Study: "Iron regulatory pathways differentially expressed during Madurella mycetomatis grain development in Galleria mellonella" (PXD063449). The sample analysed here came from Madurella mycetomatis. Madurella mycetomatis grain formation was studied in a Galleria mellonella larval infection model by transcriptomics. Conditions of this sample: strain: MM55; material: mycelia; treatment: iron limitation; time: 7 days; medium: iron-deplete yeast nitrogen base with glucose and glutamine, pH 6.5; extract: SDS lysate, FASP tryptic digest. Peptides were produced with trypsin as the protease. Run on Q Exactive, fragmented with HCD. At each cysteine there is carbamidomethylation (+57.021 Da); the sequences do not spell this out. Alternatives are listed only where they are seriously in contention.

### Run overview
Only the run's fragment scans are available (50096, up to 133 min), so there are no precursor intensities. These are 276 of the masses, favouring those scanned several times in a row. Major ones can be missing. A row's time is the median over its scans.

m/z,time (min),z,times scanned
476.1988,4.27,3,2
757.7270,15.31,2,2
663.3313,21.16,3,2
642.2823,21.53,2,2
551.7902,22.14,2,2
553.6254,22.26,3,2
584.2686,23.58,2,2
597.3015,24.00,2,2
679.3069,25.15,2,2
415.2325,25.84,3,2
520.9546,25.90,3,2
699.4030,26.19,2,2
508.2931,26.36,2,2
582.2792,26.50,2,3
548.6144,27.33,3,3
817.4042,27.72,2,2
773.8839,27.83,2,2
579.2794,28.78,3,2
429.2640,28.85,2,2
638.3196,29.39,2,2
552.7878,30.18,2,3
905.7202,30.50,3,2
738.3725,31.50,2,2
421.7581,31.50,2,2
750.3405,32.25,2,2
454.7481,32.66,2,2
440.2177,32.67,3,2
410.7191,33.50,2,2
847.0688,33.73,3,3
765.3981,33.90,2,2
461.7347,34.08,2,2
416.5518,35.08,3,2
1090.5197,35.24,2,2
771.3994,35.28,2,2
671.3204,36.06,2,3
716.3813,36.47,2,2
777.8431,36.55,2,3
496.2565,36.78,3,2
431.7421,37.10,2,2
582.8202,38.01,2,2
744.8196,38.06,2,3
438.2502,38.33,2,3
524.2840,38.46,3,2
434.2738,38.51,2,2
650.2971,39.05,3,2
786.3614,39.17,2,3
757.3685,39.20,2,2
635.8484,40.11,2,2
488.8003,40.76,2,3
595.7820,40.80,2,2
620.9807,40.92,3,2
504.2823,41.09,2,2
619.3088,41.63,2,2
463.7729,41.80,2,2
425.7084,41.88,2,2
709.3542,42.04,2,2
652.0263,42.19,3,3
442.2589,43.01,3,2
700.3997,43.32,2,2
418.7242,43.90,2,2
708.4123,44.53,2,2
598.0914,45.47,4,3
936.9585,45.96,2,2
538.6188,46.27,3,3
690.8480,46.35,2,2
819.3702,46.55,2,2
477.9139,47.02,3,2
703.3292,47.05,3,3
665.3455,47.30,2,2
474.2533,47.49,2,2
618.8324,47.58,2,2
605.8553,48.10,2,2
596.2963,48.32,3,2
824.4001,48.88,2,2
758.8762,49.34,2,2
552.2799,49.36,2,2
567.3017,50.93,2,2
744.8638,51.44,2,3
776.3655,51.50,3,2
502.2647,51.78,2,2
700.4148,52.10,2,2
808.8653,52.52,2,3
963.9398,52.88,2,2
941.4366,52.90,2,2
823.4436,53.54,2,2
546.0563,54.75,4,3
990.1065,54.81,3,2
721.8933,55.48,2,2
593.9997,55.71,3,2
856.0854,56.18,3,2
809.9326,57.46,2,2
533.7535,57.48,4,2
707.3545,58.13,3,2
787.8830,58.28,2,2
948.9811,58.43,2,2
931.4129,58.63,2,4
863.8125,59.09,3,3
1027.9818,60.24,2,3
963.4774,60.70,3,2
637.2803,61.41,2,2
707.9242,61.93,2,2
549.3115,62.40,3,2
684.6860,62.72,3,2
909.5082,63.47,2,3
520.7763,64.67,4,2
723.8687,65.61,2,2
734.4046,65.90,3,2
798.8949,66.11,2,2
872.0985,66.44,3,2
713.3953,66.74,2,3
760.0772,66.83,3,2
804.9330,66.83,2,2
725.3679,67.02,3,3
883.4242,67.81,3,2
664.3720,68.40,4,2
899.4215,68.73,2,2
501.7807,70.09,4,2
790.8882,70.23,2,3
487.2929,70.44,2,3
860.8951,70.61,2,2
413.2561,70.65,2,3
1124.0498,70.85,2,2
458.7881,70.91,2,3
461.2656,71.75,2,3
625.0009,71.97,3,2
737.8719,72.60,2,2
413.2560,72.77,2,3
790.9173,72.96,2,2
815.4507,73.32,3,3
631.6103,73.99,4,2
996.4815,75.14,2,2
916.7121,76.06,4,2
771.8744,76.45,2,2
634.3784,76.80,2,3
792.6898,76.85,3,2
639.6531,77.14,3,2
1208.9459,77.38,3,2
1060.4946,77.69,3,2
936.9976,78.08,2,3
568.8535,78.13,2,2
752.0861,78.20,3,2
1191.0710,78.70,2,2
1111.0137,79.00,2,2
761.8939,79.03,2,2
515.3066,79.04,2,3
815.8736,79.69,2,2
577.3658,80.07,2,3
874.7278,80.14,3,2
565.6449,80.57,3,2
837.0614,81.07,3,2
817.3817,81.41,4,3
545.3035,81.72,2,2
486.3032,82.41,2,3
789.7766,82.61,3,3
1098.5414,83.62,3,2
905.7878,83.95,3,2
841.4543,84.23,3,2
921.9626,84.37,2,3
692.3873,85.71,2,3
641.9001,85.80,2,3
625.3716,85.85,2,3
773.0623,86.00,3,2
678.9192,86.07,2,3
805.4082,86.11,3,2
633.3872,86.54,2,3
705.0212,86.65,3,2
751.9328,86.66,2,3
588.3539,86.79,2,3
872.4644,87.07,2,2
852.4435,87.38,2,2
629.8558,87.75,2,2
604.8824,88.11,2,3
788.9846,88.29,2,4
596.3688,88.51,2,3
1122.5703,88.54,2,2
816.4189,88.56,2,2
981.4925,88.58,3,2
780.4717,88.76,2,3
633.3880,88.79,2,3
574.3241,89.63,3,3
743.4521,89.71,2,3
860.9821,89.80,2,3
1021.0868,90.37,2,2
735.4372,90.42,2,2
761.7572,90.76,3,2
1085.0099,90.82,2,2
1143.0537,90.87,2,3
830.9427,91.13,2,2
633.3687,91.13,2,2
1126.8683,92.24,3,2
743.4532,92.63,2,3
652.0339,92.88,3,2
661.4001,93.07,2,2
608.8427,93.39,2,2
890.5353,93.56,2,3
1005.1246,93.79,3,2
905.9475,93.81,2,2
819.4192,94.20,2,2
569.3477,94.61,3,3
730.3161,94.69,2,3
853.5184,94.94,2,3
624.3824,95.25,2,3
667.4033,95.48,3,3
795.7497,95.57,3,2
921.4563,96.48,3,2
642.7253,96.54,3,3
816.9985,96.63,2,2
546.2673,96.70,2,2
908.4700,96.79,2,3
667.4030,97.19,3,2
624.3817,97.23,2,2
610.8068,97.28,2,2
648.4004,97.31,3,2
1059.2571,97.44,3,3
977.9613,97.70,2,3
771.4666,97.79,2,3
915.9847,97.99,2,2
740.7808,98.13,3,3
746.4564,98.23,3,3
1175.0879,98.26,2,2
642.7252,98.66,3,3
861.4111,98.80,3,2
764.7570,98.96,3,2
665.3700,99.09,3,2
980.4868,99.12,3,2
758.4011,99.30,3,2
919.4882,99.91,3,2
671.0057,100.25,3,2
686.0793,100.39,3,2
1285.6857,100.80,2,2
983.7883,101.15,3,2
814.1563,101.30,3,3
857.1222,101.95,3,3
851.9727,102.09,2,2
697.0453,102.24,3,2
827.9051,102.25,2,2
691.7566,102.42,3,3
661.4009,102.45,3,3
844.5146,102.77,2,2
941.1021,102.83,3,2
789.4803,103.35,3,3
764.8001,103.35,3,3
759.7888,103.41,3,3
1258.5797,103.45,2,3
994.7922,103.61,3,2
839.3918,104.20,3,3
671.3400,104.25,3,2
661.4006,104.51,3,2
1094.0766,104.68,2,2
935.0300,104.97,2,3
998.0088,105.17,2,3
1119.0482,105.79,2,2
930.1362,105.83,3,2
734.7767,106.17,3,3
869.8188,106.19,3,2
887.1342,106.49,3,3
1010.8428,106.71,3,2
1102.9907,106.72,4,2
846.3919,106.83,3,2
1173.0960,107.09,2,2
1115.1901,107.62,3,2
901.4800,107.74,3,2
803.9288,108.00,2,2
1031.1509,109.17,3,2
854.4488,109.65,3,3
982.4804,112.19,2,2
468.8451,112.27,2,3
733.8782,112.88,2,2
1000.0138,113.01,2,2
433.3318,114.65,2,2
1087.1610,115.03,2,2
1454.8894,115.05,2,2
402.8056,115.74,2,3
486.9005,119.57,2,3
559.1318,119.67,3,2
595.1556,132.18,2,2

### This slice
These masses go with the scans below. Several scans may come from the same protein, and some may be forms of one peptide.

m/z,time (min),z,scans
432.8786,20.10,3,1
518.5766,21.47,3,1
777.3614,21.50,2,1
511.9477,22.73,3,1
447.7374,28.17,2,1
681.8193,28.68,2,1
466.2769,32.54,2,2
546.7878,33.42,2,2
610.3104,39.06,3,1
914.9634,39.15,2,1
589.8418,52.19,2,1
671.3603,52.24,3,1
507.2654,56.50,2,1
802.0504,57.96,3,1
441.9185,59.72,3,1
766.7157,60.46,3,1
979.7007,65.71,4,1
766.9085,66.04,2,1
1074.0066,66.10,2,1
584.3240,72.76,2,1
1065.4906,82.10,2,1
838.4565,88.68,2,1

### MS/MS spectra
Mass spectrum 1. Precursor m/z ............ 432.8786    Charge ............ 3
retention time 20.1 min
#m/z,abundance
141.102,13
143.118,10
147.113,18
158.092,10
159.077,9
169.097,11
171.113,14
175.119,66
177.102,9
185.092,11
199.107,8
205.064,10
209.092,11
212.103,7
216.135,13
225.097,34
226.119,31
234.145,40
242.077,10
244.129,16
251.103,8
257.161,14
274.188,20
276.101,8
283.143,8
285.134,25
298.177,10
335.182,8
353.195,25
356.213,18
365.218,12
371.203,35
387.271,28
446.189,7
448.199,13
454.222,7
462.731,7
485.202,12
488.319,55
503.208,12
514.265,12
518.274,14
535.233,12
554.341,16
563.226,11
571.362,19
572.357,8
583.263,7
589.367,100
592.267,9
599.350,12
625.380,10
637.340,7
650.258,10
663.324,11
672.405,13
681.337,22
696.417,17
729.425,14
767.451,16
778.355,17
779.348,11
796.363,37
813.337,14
Proposed peptide: LGSDKDYFHSK
How sure: high, 99%
Labelled peaks: 147.113: y1, 234.145: y2, 371.203: y3, 518.274: y4, 681.337: y5, 796.363: y6, 462.731: y7(2+), 592.267: y10(2+), 171.113: b2, 779.348: b7, 216.135: y2-H2O, 353.195: y3-H2O, 177.102: y3-H2O(2+), 663.324: y5-H2O, 778.355: y6-H2O, 454.222: y7-NH3(2+), 583.263: y10-H2O(2+), 143.118: a2, 446.189: internal SDKD, 448.199: internal YFH, 535.233: internal YFHS, 563.226: internal DYFH

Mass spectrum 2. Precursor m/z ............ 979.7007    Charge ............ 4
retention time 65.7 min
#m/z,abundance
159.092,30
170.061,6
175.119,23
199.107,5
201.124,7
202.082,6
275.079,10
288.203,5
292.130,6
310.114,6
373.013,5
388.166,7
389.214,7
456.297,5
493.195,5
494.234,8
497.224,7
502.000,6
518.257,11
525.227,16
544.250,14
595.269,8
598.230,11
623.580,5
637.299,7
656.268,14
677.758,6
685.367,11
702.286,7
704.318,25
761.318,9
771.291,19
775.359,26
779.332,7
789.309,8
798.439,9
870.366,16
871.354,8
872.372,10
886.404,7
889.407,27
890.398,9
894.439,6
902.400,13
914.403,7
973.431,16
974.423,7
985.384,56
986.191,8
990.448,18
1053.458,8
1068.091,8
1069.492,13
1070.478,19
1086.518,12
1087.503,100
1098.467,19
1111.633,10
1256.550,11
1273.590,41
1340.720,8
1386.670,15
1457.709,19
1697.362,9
Proposed peptide: NCLHMDVDISGSNLSYQTGDHIAIWPTNAGEEVDR via the M+1 peak
How sure: fairly high, 95%
Labelled peaks: 175.119: y1, 389.214: y3, 518.257: y4, 704.318: y6, 775.359: y7, 889.407: y8, 990.448: y9, 1087.503: y10, 544.250: y10(2+), 1273.590: y11, 637.299: y11(2+), 1386.670: y12, 1457.709: y13, 275.079: b2, 388.166: b3, 525.227: b4, 656.268: b5, 771.291: b6, 870.366: b7, 985.384: b8, 493.195: b8(2+), 1098.467: b9, 872.372: y8-NH3, 973.431: y9-NH3, 1069.492: y10-H2O, 1070.478: y10-NH3, 1256.550: y11-NH3, 199.107: internal PT, 201.124: internal IS, 202.082: internal SN, 292.130: internal YQ, 310.114: internal GDH, 159.092: imm. W

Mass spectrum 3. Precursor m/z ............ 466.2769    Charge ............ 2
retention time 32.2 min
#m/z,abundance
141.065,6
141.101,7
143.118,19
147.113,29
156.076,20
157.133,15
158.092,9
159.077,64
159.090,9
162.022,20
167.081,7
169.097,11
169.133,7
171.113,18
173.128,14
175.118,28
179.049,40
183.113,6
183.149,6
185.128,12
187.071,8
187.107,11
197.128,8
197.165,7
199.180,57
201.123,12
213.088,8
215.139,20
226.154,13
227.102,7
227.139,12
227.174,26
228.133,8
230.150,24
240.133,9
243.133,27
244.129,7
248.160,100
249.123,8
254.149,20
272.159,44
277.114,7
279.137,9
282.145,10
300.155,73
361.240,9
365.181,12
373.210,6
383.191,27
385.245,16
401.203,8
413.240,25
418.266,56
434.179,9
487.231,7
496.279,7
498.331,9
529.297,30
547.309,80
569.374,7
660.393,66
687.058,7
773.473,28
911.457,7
Proposed peptide: SALIEGITK
How sure: high, 99%
Labelled peaks: 147.113: y1, 248.160: y2, 361.240: y3, 418.266: y4, 547.309: y5, 660.393: y6, 773.473: y7, 159.077: b2, 272.159: b3, 385.245: b4, 230.150: y2-H2O, 201.123: y4-NH3(2+), 529.297: y5-H2O, 141.065: b2-H2O, 254.149: b3-H2O, 496.279: b5-H2O, 143.118: internal GI-CO, 157.133: internal AL-CO, 171.113: internal GI, 185.128: internal AL, 187.071: internal EG, 197.128: internal IT-H2O, 199.180: internal LI-CO, 215.139: internal IT, 227.174: internal LI, 243.133: internal IE, 282.145: internal IEG-H2O, 300.155: internal IEG, 401.203: internal EGIT, 413.240: internal LIEG

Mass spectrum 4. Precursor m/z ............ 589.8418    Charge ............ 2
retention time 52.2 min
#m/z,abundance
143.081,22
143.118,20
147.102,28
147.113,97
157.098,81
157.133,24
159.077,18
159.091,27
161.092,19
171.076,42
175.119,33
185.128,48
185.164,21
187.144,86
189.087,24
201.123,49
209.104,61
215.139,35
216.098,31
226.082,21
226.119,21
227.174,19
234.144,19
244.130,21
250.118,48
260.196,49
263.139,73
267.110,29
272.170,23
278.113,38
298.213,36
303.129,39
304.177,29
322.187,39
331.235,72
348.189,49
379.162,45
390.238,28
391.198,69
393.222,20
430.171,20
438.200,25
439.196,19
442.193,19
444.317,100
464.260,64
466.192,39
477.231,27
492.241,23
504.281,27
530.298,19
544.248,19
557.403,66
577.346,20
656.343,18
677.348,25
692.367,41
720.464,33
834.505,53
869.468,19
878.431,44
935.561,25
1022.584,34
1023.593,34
Proposed peptide: GVSTNYLLALK
How sure: high, 99%
Labelled peaks: 147.113: y1, 260.196: y2, 331.235: y3, 444.317: y4, 557.403: y5, 720.464: y6, 834.505: y7, 935.561: y8, 1022.584: y9, 157.098: b2, 244.130: b3, 226.119: b3-H2O, 442.193: b5-NH3, 298.213: internal LLA, 303.129: internal STN, 379.162: internal TNY, 390.238: internal YLL, 391.198: internal NYL, 466.192: internal STNY, 492.241: internal TNYL, 504.281: internal NYLL, 1023.593: y9 isotope

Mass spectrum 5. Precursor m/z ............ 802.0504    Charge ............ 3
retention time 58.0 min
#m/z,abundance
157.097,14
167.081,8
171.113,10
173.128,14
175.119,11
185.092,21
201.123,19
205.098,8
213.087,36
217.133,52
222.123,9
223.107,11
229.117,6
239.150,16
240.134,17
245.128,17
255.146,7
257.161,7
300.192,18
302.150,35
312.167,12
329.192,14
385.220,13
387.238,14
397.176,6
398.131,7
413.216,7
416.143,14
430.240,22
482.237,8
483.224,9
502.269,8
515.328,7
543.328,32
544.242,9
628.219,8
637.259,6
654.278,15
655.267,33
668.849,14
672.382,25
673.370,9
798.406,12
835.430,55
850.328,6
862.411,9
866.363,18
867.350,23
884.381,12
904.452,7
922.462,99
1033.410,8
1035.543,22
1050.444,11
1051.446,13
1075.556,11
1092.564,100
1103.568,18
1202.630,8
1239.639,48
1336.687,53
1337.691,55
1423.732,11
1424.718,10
Proposed peptide: QKQN[Deamidated]GDPDPSPFGLSYEITGPR
How sure: fairly high, 90%
Labelled peaks: 175.119: y1, 329.192: y3, 430.240: y4, 543.328: y5, 835.430: y7, 922.462: y8, 1035.543: y9, 1092.564: y10, 1239.639: y11, 1336.687: y12, 668.849: y12(2+), 1423.732: y13, 257.161: b2, 385.220: b3, 884.381: b8, 255.146: y2-NH3, 312.167: y3-NH3, 413.216: y4-NH3, 904.452: y8-H2O, 1075.556: y10-NH3, 239.150: b2-H2O, 240.134: b2-NH3, 482.237: b4-H2O, 483.224: b4-NH3, 654.278: b6-H2O, 655.267: b6-NH3, 866.363: b8-H2O, 867.350: b8-NH3, 1050.444: b10-H2O, 1051.446: b10-NH3, 157.097: internal PS-CO, 167.081: internal PS-H2O, 171.113: internal GL, 173.128: internal LS-CO, 185.092: internal PS, 201.123: internal LS, 205.098: internal FG, 213.087: internal DP, 217.133: internal PF-CO, 245.128: internal PF, 302.150: internal PFG, 416.143: internal QN[Deamidated]GD, 502.269: internal PFGLS, 1337.691: y12 isotope

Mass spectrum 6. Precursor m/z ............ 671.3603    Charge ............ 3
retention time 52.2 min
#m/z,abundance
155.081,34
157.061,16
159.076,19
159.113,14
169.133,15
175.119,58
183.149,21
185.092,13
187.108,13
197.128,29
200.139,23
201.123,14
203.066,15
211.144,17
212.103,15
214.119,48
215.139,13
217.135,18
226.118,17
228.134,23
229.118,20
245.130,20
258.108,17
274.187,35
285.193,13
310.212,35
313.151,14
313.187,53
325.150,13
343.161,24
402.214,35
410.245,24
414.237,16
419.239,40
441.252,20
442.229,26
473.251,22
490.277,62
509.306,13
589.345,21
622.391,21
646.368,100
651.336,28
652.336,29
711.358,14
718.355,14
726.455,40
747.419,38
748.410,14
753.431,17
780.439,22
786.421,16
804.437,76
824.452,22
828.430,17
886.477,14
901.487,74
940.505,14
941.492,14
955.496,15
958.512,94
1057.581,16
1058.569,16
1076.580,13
Proposed peptide: SDPSKPVIMVGPGTGVAPFR
How sure: high, 99%
Labelled peaks: 175.119: y1, 419.239: y3, 490.277: y4, 589.345: y5, 646.368: y6, 747.419: y7, 804.437: y8, 901.487: y9, 958.512: y10, 1057.581: y11, 203.066: b2, 824.452: b8, 955.496: b9, 402.214: y3-NH3, 473.251: y4-NH3, 786.421: y8-H2O, 940.505: y10-H2O, 941.492: y10-NH3, 155.081: internal GP, 159.076: internal GT, 169.133: internal PV-CO, 185.092: internal PS, 197.128: internal PV, 212.103: internal GPG, 217.135: internal IM-CO, 228.134: internal GVA, 245.130: internal IM, 310.212: internal PVI, 313.151: internal GPGT, 313.187: internal PSK, 441.252: internal PVIM, 509.306: internal PSKPV, 622.391: internal PSKPVI

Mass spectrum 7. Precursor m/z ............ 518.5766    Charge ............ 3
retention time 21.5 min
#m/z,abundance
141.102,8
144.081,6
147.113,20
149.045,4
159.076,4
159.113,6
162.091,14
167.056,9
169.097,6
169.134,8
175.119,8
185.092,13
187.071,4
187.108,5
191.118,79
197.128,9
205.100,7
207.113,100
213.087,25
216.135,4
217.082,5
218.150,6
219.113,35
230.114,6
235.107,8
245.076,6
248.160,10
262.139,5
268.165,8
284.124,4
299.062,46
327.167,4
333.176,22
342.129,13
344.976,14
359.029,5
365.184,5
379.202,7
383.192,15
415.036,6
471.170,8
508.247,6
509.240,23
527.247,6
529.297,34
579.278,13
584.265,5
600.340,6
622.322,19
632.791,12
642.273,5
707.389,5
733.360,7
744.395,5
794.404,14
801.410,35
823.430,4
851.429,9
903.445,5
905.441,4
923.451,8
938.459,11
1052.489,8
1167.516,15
Proposed peptide: AFAPDEESKAEMTK
How sure: high, 99%
Labelled peaks: 147.113: y1, 248.160: y2, 379.202: y3, 508.247: y4, 579.278: y5, 794.404: y7, 923.451: y8, 1052.489: y9, 1167.516: y10, 584.265: y10(2+), 632.791: y11(2+), 219.113: b2, 905.441: y8-H2O, 191.118: a2, 284.124: internal APD, 342.129: internal PDE, 471.170: internal PDEE

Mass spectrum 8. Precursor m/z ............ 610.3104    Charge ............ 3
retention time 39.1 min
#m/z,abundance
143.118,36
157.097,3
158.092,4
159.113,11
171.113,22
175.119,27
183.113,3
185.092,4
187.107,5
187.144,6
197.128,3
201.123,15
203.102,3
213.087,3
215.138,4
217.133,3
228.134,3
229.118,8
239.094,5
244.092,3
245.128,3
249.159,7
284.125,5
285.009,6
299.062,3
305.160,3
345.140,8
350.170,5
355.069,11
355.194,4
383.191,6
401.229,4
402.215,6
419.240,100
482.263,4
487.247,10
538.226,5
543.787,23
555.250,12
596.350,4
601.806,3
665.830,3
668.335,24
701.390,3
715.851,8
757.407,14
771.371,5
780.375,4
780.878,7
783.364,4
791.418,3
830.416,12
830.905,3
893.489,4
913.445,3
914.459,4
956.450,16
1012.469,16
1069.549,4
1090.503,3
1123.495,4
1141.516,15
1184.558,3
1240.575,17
Proposed peptide: AVVETQDLPGREDPFR
How sure: fairly high, 90%
Labelled peaks: 175.119: y1, 419.240: y3, 487.247: y8(2+), 543.787: y9(2+), 715.851: y12(2+), 780.375: y13(2+), 171.113: b2, 158.092: y1-NH3, 305.160: y2-NH3, 401.229: y3-H2O, 402.215: y3-NH3, 956.450: y8-NH3, 1069.549: y9-NH3, 1184.558: y10-NH3, 771.371: y13-H2O(2+), 482.263: b5-H2O, 143.118: a2, 185.092: internal DP-CO, 201.123: internal VE-CO, 213.087: internal DP, 217.133: internal PF-CO, 229.118: internal VE, 244.092: internal QD, 245.128: internal PF, 345.140: internal TQD, 383.191: internal DLPG, 555.250: internal PGRED, 780.878: y13(2+) isotope

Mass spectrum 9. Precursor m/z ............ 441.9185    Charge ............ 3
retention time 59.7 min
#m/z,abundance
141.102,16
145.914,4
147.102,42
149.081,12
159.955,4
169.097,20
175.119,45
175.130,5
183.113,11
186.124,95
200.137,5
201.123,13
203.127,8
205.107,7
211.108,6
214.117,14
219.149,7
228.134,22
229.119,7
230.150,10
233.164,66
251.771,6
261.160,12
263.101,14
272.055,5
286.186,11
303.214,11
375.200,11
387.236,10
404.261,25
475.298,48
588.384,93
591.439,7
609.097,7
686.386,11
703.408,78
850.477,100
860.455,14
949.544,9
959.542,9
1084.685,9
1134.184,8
Proposed peptide: FLNVFDLATKR
How sure: high, 99%
Labelled peaks: 175.119: y1, 303.214: y2, 404.261: y3, 475.298: y4, 588.384: y5, 703.408: y6, 850.477: y7, 949.544: y8, 261.160: b2, 375.200: b3, 286.186: y2-NH3, 387.236: y3-NH3, 686.386: y6-NH3, 233.164: a2, 186.124: internal NV-CO, 200.137: internal LN-CO, 201.123: internal DL-CO, 214.117: internal NV, 228.134: internal LN, 229.119: internal DL, 230.150: internal TK, 263.101: internal FD

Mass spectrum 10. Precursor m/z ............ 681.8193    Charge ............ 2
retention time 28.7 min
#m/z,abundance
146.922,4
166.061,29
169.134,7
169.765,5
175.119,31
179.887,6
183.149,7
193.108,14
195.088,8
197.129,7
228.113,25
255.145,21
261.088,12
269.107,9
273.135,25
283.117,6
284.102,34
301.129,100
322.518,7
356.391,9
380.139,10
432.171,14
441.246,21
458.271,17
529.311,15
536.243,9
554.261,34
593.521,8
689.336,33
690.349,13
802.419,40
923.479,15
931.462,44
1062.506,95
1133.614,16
Proposed peptide: YHMEICAPVSR
How sure: high, 99%
Labelled peaks: 175.119: y1, 458.271: y4, 529.311: y5, 689.336: y6, 802.419: y7, 931.462: y8, 1062.506: y9, 301.129: b2, 432.171: b3, 441.246: y4-NH3, 283.117: b2-H2O, 273.135: a2, 169.134: internal PV-CO, 197.129: internal PV, 261.088: internal ME, 269.107: internal HM

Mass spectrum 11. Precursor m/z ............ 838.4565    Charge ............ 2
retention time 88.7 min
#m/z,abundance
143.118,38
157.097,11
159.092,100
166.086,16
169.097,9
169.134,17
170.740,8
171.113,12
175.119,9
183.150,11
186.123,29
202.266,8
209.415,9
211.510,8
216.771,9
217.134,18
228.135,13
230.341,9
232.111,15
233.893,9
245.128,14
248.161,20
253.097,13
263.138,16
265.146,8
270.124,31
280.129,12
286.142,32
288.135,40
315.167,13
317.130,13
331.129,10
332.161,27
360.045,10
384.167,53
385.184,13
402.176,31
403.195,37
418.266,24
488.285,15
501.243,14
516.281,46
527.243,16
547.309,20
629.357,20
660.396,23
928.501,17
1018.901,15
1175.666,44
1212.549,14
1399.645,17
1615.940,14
Against scan 3, the neutral mass is about 744.36 Da heavier. The peaks in common include scan 3's y2, y4, y5 and y6.
Proposed peptide: WTNVPFSALIEGITK
How sure: high, 99%
Labelled peaks: 248.161: y2, 418.266: y4, 547.309: y5, 660.396: y6, 1175.666: y11, 288.135: b2, 402.176: b3, 501.243: b4, 629.357: y12-NH3(2+), 270.124: b2-H2O, 384.167: b3-H2O, 315.167: internal TNV, 332.161: internal PFS, 403.195: internal PFSA, 516.281: internal PFSAL, 159.092: imm. W

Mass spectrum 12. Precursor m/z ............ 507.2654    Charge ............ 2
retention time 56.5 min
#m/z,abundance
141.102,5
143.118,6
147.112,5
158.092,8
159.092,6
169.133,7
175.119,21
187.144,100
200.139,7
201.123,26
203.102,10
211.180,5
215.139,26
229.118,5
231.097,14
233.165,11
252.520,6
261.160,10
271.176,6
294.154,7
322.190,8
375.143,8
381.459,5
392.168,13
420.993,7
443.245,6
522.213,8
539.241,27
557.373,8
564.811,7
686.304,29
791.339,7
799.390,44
Proposed peptide: TILFFGCR
How sure: medium, 80%
Could also be: TLLFFGCR [very low, 20%]
Labelled peaks under the best match: 175.119: y1, 392.168: y3, 539.241: y4, 686.304: y5, 799.390: y6, 215.139: b2, 158.092: y1-NH3, 375.143: y3-NH3, 522.213: y4-NH3, 187.144: a2, 233.165: internal LF-CO, 261.160: internal LF

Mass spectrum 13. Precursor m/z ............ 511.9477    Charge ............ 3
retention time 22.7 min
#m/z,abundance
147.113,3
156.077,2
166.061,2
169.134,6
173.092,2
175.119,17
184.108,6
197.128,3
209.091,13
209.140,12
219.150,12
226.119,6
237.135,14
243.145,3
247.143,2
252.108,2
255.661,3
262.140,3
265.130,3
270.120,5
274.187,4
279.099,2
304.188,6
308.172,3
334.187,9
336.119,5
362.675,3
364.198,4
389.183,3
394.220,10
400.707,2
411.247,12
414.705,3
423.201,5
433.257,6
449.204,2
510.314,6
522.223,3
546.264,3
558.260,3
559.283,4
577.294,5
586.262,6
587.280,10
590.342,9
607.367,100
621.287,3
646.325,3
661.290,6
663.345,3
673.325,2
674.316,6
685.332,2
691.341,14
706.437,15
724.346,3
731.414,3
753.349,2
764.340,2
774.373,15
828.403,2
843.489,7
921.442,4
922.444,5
Proposed peptide: NKYDGIHVPVHVR
How sure: high, 99%
Labelled peaks: 175.119: y1, 274.187: y2, 411.247: y3, 510.314: y4, 255.661: y4(2+), 607.367: y5, 304.188: y5(2+), 706.437: y6, 843.489: y7, 243.145: b2, 691.341: b6, 828.403: b7, 414.705: b7(2+), 394.220: y3-NH3, 590.342: y5-NH3, 226.119: b2-NH3, 389.183: b3-NH3, 673.325: b6-H2O, 674.316: b6-NH3, 663.345: a6, 169.134: internal VP-CO, 197.128: internal VP, 209.140: internal HV-CO, 237.135: internal HV, 279.099: internal YD, 308.172: internal GIH, 334.187: internal HVP, 336.119: internal YDG, 423.201: internal DGIH, 433.257: internal HVPV, 449.204: internal YDGI

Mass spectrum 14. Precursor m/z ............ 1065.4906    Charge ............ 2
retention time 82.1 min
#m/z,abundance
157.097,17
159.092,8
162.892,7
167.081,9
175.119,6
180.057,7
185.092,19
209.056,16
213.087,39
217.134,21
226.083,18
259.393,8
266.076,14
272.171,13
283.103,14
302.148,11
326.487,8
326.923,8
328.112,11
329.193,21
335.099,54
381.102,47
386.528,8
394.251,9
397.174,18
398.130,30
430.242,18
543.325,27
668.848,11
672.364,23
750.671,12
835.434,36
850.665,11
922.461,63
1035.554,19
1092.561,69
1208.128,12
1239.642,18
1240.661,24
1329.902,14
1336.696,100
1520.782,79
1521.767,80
Compared with scan 5, this peptide measures about 274.16 Da lighter. Recurring here: that scan's y5, y7, y8, y9, y10, y11, y12 and y12(2+).
Proposed peptide: [Gln->pyro-Glu]-QNGDPDPSPFGLSYEITGPR
How sure: high, 99%
Labelled peaks: 175.119: y1, 272.171: y2, 329.193: y3, 430.242: y4, 543.325: y5, 672.364: y6, 835.434: y7, 922.461: y8, 1035.554: y9, 1092.561: y10, 1239.642: y11, 1336.696: y12, 668.848: y12(2+), 1520.782: y14, 226.083: b2, 283.103: b3, 398.130: b4, 209.056: b2-NH3, 266.076: b3-NH3, 381.102: b4-NH3, 157.097: internal PS-CO, 167.081: internal PS-H2O, 185.092: internal PS, 213.087: internal DP, 302.148: internal PFG, 328.112: internal DPD, 397.174: internal PDPS

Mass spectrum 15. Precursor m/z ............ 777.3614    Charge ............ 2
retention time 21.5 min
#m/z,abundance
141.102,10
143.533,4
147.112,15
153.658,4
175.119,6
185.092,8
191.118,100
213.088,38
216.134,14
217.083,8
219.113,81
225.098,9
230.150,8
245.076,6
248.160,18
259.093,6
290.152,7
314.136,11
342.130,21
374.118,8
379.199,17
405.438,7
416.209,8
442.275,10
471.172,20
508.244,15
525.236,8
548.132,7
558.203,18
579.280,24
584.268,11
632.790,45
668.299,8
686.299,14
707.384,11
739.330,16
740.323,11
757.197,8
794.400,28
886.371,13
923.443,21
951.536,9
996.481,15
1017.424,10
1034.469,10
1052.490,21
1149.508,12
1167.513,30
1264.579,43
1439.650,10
The same neutral mass as scan 7, in a different charge state and at about the same time. The peaks in common include scan 7's y4, y5, y7, y8, y9, y10, y10(2+) and y11(2+).
Proposed peptide: AFAPDEESKAEMTK
How sure: high, 99%
Labelled peaks: 147.112: y1, 248.160: y2, 379.199: y3, 508.244: y4, 579.280: y5, 707.384: y6, 794.400: y7, 923.443: y8, 1052.490: y9, 1167.513: y10, 584.268: y10(2+), 1264.579: y11, 632.790: y11(2+), 668.299: y12(2+), 219.113: b2, 290.152: b3, 230.150: y2-H2O, 1034.469: y9-H2O, 1149.508: y10-H2O, 191.118: a2, 185.092: internal PD-CO, 213.088: internal PD, 216.134: internal SK, 217.083: internal ES, 245.076: internal DE, 259.093: internal EE, 342.130: internal PDE, 374.118: internal DEE, 471.172: internal PDEE, 558.203: internal PDEES, 686.299: internal PDEESK

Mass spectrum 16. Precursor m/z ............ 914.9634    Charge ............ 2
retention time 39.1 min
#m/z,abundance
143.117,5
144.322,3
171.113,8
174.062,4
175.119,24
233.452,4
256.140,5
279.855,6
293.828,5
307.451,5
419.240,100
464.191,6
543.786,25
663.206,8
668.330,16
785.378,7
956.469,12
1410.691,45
Same neutral mass as scan 8, in a different charge state and at about the same time. The peaks in common include scan 8's b2, y1, y3 and y9(2+).
Proposed peptide: AVVETQDLPGREDPFR
How sure: fairly high, 90%
Labelled peaks: 175.119: y1, 419.240: y3, 543.786: y9(2+), 171.113: b2, 1410.691: b13, 143.117: a2

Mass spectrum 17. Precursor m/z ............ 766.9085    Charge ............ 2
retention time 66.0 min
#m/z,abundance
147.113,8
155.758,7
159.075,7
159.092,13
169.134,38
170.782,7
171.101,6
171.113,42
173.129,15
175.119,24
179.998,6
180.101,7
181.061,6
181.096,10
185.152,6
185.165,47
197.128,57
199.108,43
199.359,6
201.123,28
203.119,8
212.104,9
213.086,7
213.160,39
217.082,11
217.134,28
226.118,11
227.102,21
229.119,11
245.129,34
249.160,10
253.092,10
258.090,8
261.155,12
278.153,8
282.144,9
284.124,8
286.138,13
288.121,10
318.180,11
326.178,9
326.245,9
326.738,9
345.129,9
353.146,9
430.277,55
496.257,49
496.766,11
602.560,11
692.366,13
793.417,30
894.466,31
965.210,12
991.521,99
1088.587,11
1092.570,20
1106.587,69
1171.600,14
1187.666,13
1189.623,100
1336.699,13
Proposed peptide: VPFPTPTTFDAIAR
How sure: high, 99%
Labelled peaks: 175.119: y1, 430.277: y4, 692.366: y6, 793.417: y7, 894.466: y8, 991.521: y9, 496.257: y9(2+), 1092.570: y10, 1189.623: y11, 1336.699: y12, 197.128: b2, 1171.600: y11-H2O, 169.134: a2, 171.113: internal PT-CO, 181.096: internal PT-H2O, 199.108: internal PT, 217.134: internal PF-CO, 245.129: internal PF

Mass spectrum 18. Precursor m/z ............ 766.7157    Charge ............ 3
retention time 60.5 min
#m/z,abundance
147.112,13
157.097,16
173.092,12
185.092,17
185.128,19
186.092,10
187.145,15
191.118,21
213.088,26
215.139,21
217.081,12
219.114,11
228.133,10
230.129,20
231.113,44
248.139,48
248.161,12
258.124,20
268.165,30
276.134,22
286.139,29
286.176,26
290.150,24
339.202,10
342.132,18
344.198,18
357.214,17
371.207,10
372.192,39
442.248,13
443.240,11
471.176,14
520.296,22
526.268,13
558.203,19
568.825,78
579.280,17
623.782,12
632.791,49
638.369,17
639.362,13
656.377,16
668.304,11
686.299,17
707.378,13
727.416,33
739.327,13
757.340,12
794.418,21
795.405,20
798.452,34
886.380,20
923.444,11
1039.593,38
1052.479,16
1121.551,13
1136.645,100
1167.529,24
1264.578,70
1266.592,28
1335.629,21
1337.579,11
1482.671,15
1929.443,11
Against scan 15, the neutral mass is about 744.42 Da heavier. Recurring here: that scan's y6, y7, y8, y9, y10, y11, y11(2+) and y12(2+).
Proposed peptide: QFIATLAAFAPDEESKAEMTK
How sure: high, 99%
Labelled peaks: 147.112: y1, 248.161: y2, 579.280: y5, 707.378: y6, 794.418: y7, 923.444: y8, 1052.479: y9, 1167.529: y10, 1264.578: y11, 632.791: y11(2+), 1335.629: y12, 668.304: y12(2+), 1482.671: y13, 276.134: b2, 623.782: y11-H2O(2+), 258.124: b2-H2O, 371.207: b3-H2O, 372.192: b3-NH3, 442.248: b4-H2O, 656.377: b6-H2O, 727.416: b7-H2O, 798.452: b8-H2O, 248.139: a2, 268.165: internal IAT-H2O, 286.176: internal IAT, 290.150: internal AAF, 342.132: internal PDE, 357.214: internal ATLA, 471.176: internal PDEE, 558.203: internal PDEES, 686.299: internal PDEESK

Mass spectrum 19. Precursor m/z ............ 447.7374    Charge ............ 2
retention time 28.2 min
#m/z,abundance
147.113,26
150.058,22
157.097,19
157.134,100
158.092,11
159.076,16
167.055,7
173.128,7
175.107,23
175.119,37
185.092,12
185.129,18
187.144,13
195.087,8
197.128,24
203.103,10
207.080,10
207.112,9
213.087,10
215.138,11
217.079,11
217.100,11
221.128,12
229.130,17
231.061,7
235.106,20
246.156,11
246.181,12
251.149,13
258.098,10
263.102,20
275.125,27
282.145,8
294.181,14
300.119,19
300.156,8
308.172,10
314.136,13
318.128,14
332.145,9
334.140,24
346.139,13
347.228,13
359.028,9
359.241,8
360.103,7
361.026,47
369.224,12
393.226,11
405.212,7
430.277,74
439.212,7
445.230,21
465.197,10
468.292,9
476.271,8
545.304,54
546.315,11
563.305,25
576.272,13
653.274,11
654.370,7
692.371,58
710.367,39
Against scan 17, this peptide measures about 638.34 Da lighter. The peaks in common include scan 17's y1, y4 and y6.
Proposed peptide: TTFDAIAR
How sure: high, 99%
Labelled peaks: 175.119: y1, 246.156: y2, 359.241: y3, 430.277: y4, 545.304: y5, 692.371: y6, 203.103: b2, 465.197: b4, 158.092: y1-NH3, 229.130: y2-NH3, 185.092: b2-H2O, 175.107: a2, 300.156: internal DAI, 334.140: internal FDA

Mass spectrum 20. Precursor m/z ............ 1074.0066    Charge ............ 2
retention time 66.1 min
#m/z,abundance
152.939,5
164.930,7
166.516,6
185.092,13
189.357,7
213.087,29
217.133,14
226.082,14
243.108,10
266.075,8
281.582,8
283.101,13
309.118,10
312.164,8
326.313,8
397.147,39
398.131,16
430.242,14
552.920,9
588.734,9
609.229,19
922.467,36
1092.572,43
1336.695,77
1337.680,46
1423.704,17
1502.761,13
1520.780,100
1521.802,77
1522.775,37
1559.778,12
Relative to scan 14, this peptide measures about 17.03 Da heavier. Shared peaks include that scan's y4, y8, y10, y12 and y14. Moved by the same mass: scan 14's b2 to 243.108.
Proposed peptide: QNGDPDPSPFGLSYEITGPR
How sure: fairly high, 90%
Labelled peaks: 430.242: y4, 922.467: y8, 1092.572: y10, 1336.695: y12, 1520.780: y14, 243.108: b2, 312.164: y3-NH3, 1502.761: y14-H2O, 226.082: b2-NH3, 283.101: b3-NH3, 397.147: b4-H2O, 398.131: b4-NH3, 609.229: b6-H2O, 185.092: internal PS, 213.087: internal DP

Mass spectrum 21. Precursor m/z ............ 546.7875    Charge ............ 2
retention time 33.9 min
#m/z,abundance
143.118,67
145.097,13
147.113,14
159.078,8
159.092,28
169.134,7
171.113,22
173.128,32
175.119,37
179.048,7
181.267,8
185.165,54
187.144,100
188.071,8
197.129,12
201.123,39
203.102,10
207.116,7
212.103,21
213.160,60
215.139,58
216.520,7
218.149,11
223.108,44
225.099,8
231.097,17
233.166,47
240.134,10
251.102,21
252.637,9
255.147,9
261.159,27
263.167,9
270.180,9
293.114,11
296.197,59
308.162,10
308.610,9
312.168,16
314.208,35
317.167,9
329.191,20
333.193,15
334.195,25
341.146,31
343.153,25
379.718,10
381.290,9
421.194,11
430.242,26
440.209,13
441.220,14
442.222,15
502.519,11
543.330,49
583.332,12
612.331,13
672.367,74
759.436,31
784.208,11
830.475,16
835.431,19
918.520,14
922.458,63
Relative to scan 14, the neutral mass is about 1037.41 Da lighter. The peaks in common include scan 14's y1, y3, y4, y5, y6, y7 and y8.
Proposed peptide: GLSYEITGPR
How sure: high, 99%
Labelled peaks: 175.119: y1, 329.191: y3, 430.242: y4, 543.330: y5, 672.367: y6, 835.431: y7, 922.458: y8, 171.113: b2, 255.147: y2-NH3, 312.168: y3-NH3, 240.134: b3-H2O, 143.118: a2

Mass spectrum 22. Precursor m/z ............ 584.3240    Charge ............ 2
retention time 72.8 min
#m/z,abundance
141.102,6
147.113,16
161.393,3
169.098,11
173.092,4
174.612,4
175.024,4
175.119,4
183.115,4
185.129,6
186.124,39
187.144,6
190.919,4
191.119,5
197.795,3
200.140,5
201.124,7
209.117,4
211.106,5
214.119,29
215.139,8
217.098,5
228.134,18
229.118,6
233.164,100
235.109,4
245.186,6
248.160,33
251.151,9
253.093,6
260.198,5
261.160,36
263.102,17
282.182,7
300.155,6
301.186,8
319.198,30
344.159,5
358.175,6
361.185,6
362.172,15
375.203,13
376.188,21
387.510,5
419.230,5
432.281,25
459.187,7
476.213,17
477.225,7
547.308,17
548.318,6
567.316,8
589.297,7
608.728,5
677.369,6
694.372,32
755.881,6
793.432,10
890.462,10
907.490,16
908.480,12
Against scan 9, this peptide measures about 156.10 Da lighter. Recurring here: scan 9's b2 and b3. Moved by the same mass: that scan's y2 to 147.113 (y1 here), y3 to 248.160 (y2 here), y4 to 319.198 (y3 here), y5 to 432.281 (y4 here), y6 to 547.308 (y5 here).
Proposed peptide: FLNVFDLATK
How sure: high, 99%
Labelled peaks: 147.113: y1, 248.160: y2, 319.198: y3, 432.281: y4, 547.308: y5, 694.372: y6, 907.490: y8, 261.160: b2, 375.203: b3, 301.186: y3-H2O, 890.462: y8-NH3, 358.175: b3-NH3, 233.164: a2, 173.092: internal AT, 185.129: internal LA, 186.124: internal NV-CO, 200.140: internal LN-CO, 201.124: internal DL-CO, 214.119: internal NV, 228.134: internal LN, 229.118: internal DL, 235.109: internal FD-CO, 263.102: internal FD, 300.155: internal DLA, 361.185: internal NVF, 362.172: internal VFD, 376.188: internal FDL, 476.213: internal NVFD

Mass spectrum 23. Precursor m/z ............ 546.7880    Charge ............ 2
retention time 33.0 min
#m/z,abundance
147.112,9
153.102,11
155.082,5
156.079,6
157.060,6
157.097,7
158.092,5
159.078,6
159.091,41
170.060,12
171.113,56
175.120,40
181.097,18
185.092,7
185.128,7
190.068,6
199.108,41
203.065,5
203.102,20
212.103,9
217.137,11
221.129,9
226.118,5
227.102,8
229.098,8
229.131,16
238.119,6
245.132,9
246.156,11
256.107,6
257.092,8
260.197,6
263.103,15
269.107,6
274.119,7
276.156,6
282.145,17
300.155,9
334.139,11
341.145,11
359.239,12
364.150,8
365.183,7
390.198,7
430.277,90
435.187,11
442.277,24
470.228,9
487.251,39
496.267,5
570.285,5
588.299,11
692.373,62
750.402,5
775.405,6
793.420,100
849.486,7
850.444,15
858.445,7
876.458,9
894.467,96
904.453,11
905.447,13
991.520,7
Relative to scan 19, the neutral mass is about 198.10 Da heavier. Shared peaks include that scan's y1, y2, y3, y4 and y6.
Proposed peptide: TPTTFDAIAR
How sure: high, 99%
Labelled peaks: 175.120: y1, 246.156: y2, 359.239: y3, 430.277: y4, 692.373: y6, 793.420: y7, 894.467: y8, 991.520: y9, 496.267: y9(2+), 199.108: b2, 300.155: b3, 158.092: y1-NH3, 229.131: y2-NH3, 775.405: y7-H2O, 876.458: y8-H2O, 181.097: b2-H2O, 282.145: b3-H2O, 171.113: a2, 185.092: internal TT-H2O, 185.128: internal AI, 203.102: internal TT, 263.103: internal FD, 334.139: internal FDA, 364.150: internal TFD, 435.187: internal TFDA

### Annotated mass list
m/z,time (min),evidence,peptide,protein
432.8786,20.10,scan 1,LGSDKDYFHSK,cprA
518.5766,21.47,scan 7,AFAPDEESKAEMTK,cprA
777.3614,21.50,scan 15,AFAPDEESKAEMTK,cprA
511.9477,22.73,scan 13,NKYDGIHVPVHVR,cprA
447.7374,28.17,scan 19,TTFDAIAR,cprA
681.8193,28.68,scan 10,YHMEICAPVSR,cprA
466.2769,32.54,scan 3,SALIEGITK,cprA
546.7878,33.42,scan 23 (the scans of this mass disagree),TPTTFDAIAR,cprA
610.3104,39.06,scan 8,AVVETQDLPGREDPFR,cprA
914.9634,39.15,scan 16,AVVETQDLPGREDPFR,cprA
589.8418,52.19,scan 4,GVSTNYLLALK,cprA
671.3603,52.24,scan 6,SDPSKPVIMVGPGTGVAPFR,cprA
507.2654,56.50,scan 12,TILFFGCR (I or L uncertain),cprA
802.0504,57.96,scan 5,QKQN[Deamidated]GDPDPSPFGLSYEITGPR,cprA
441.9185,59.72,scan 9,FLNVFDLATKR,cprA
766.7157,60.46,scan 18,QFIATLAAFAPDEESKAEMTK,cprA
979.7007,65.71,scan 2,NCLHMDVDISGSNLSYQTGDHIAIWPTNAGEEVDR via the M+1 peak,cprA
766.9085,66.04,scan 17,VPFPTPTTFDAIAR,cprA
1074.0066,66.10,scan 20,QNGDPDPSPFGLSYEITGPR,cprA
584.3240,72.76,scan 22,FLNVFDLATK,cprA
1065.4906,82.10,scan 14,[Gln->pyro-Glu]-QNGDPDPSPFGLSYEITGPR,cprA
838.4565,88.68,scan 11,WTNVPFSALIEGITK,cprA

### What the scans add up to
- Scans 1, 2, 3, 4, 5, 6, 7, 8, 9, 10, 11, 12, 13, 14, 15, 16, 17, 18, 19, 20, 21, 22 and 23: 20 peptides of NADPH--cytochrome P450 reductase (cprA, A0A175W4I6). These scans cover residues 293-338, 353-409, 430-444, 467-528, 536-555 and 574-581 of its 692 residues.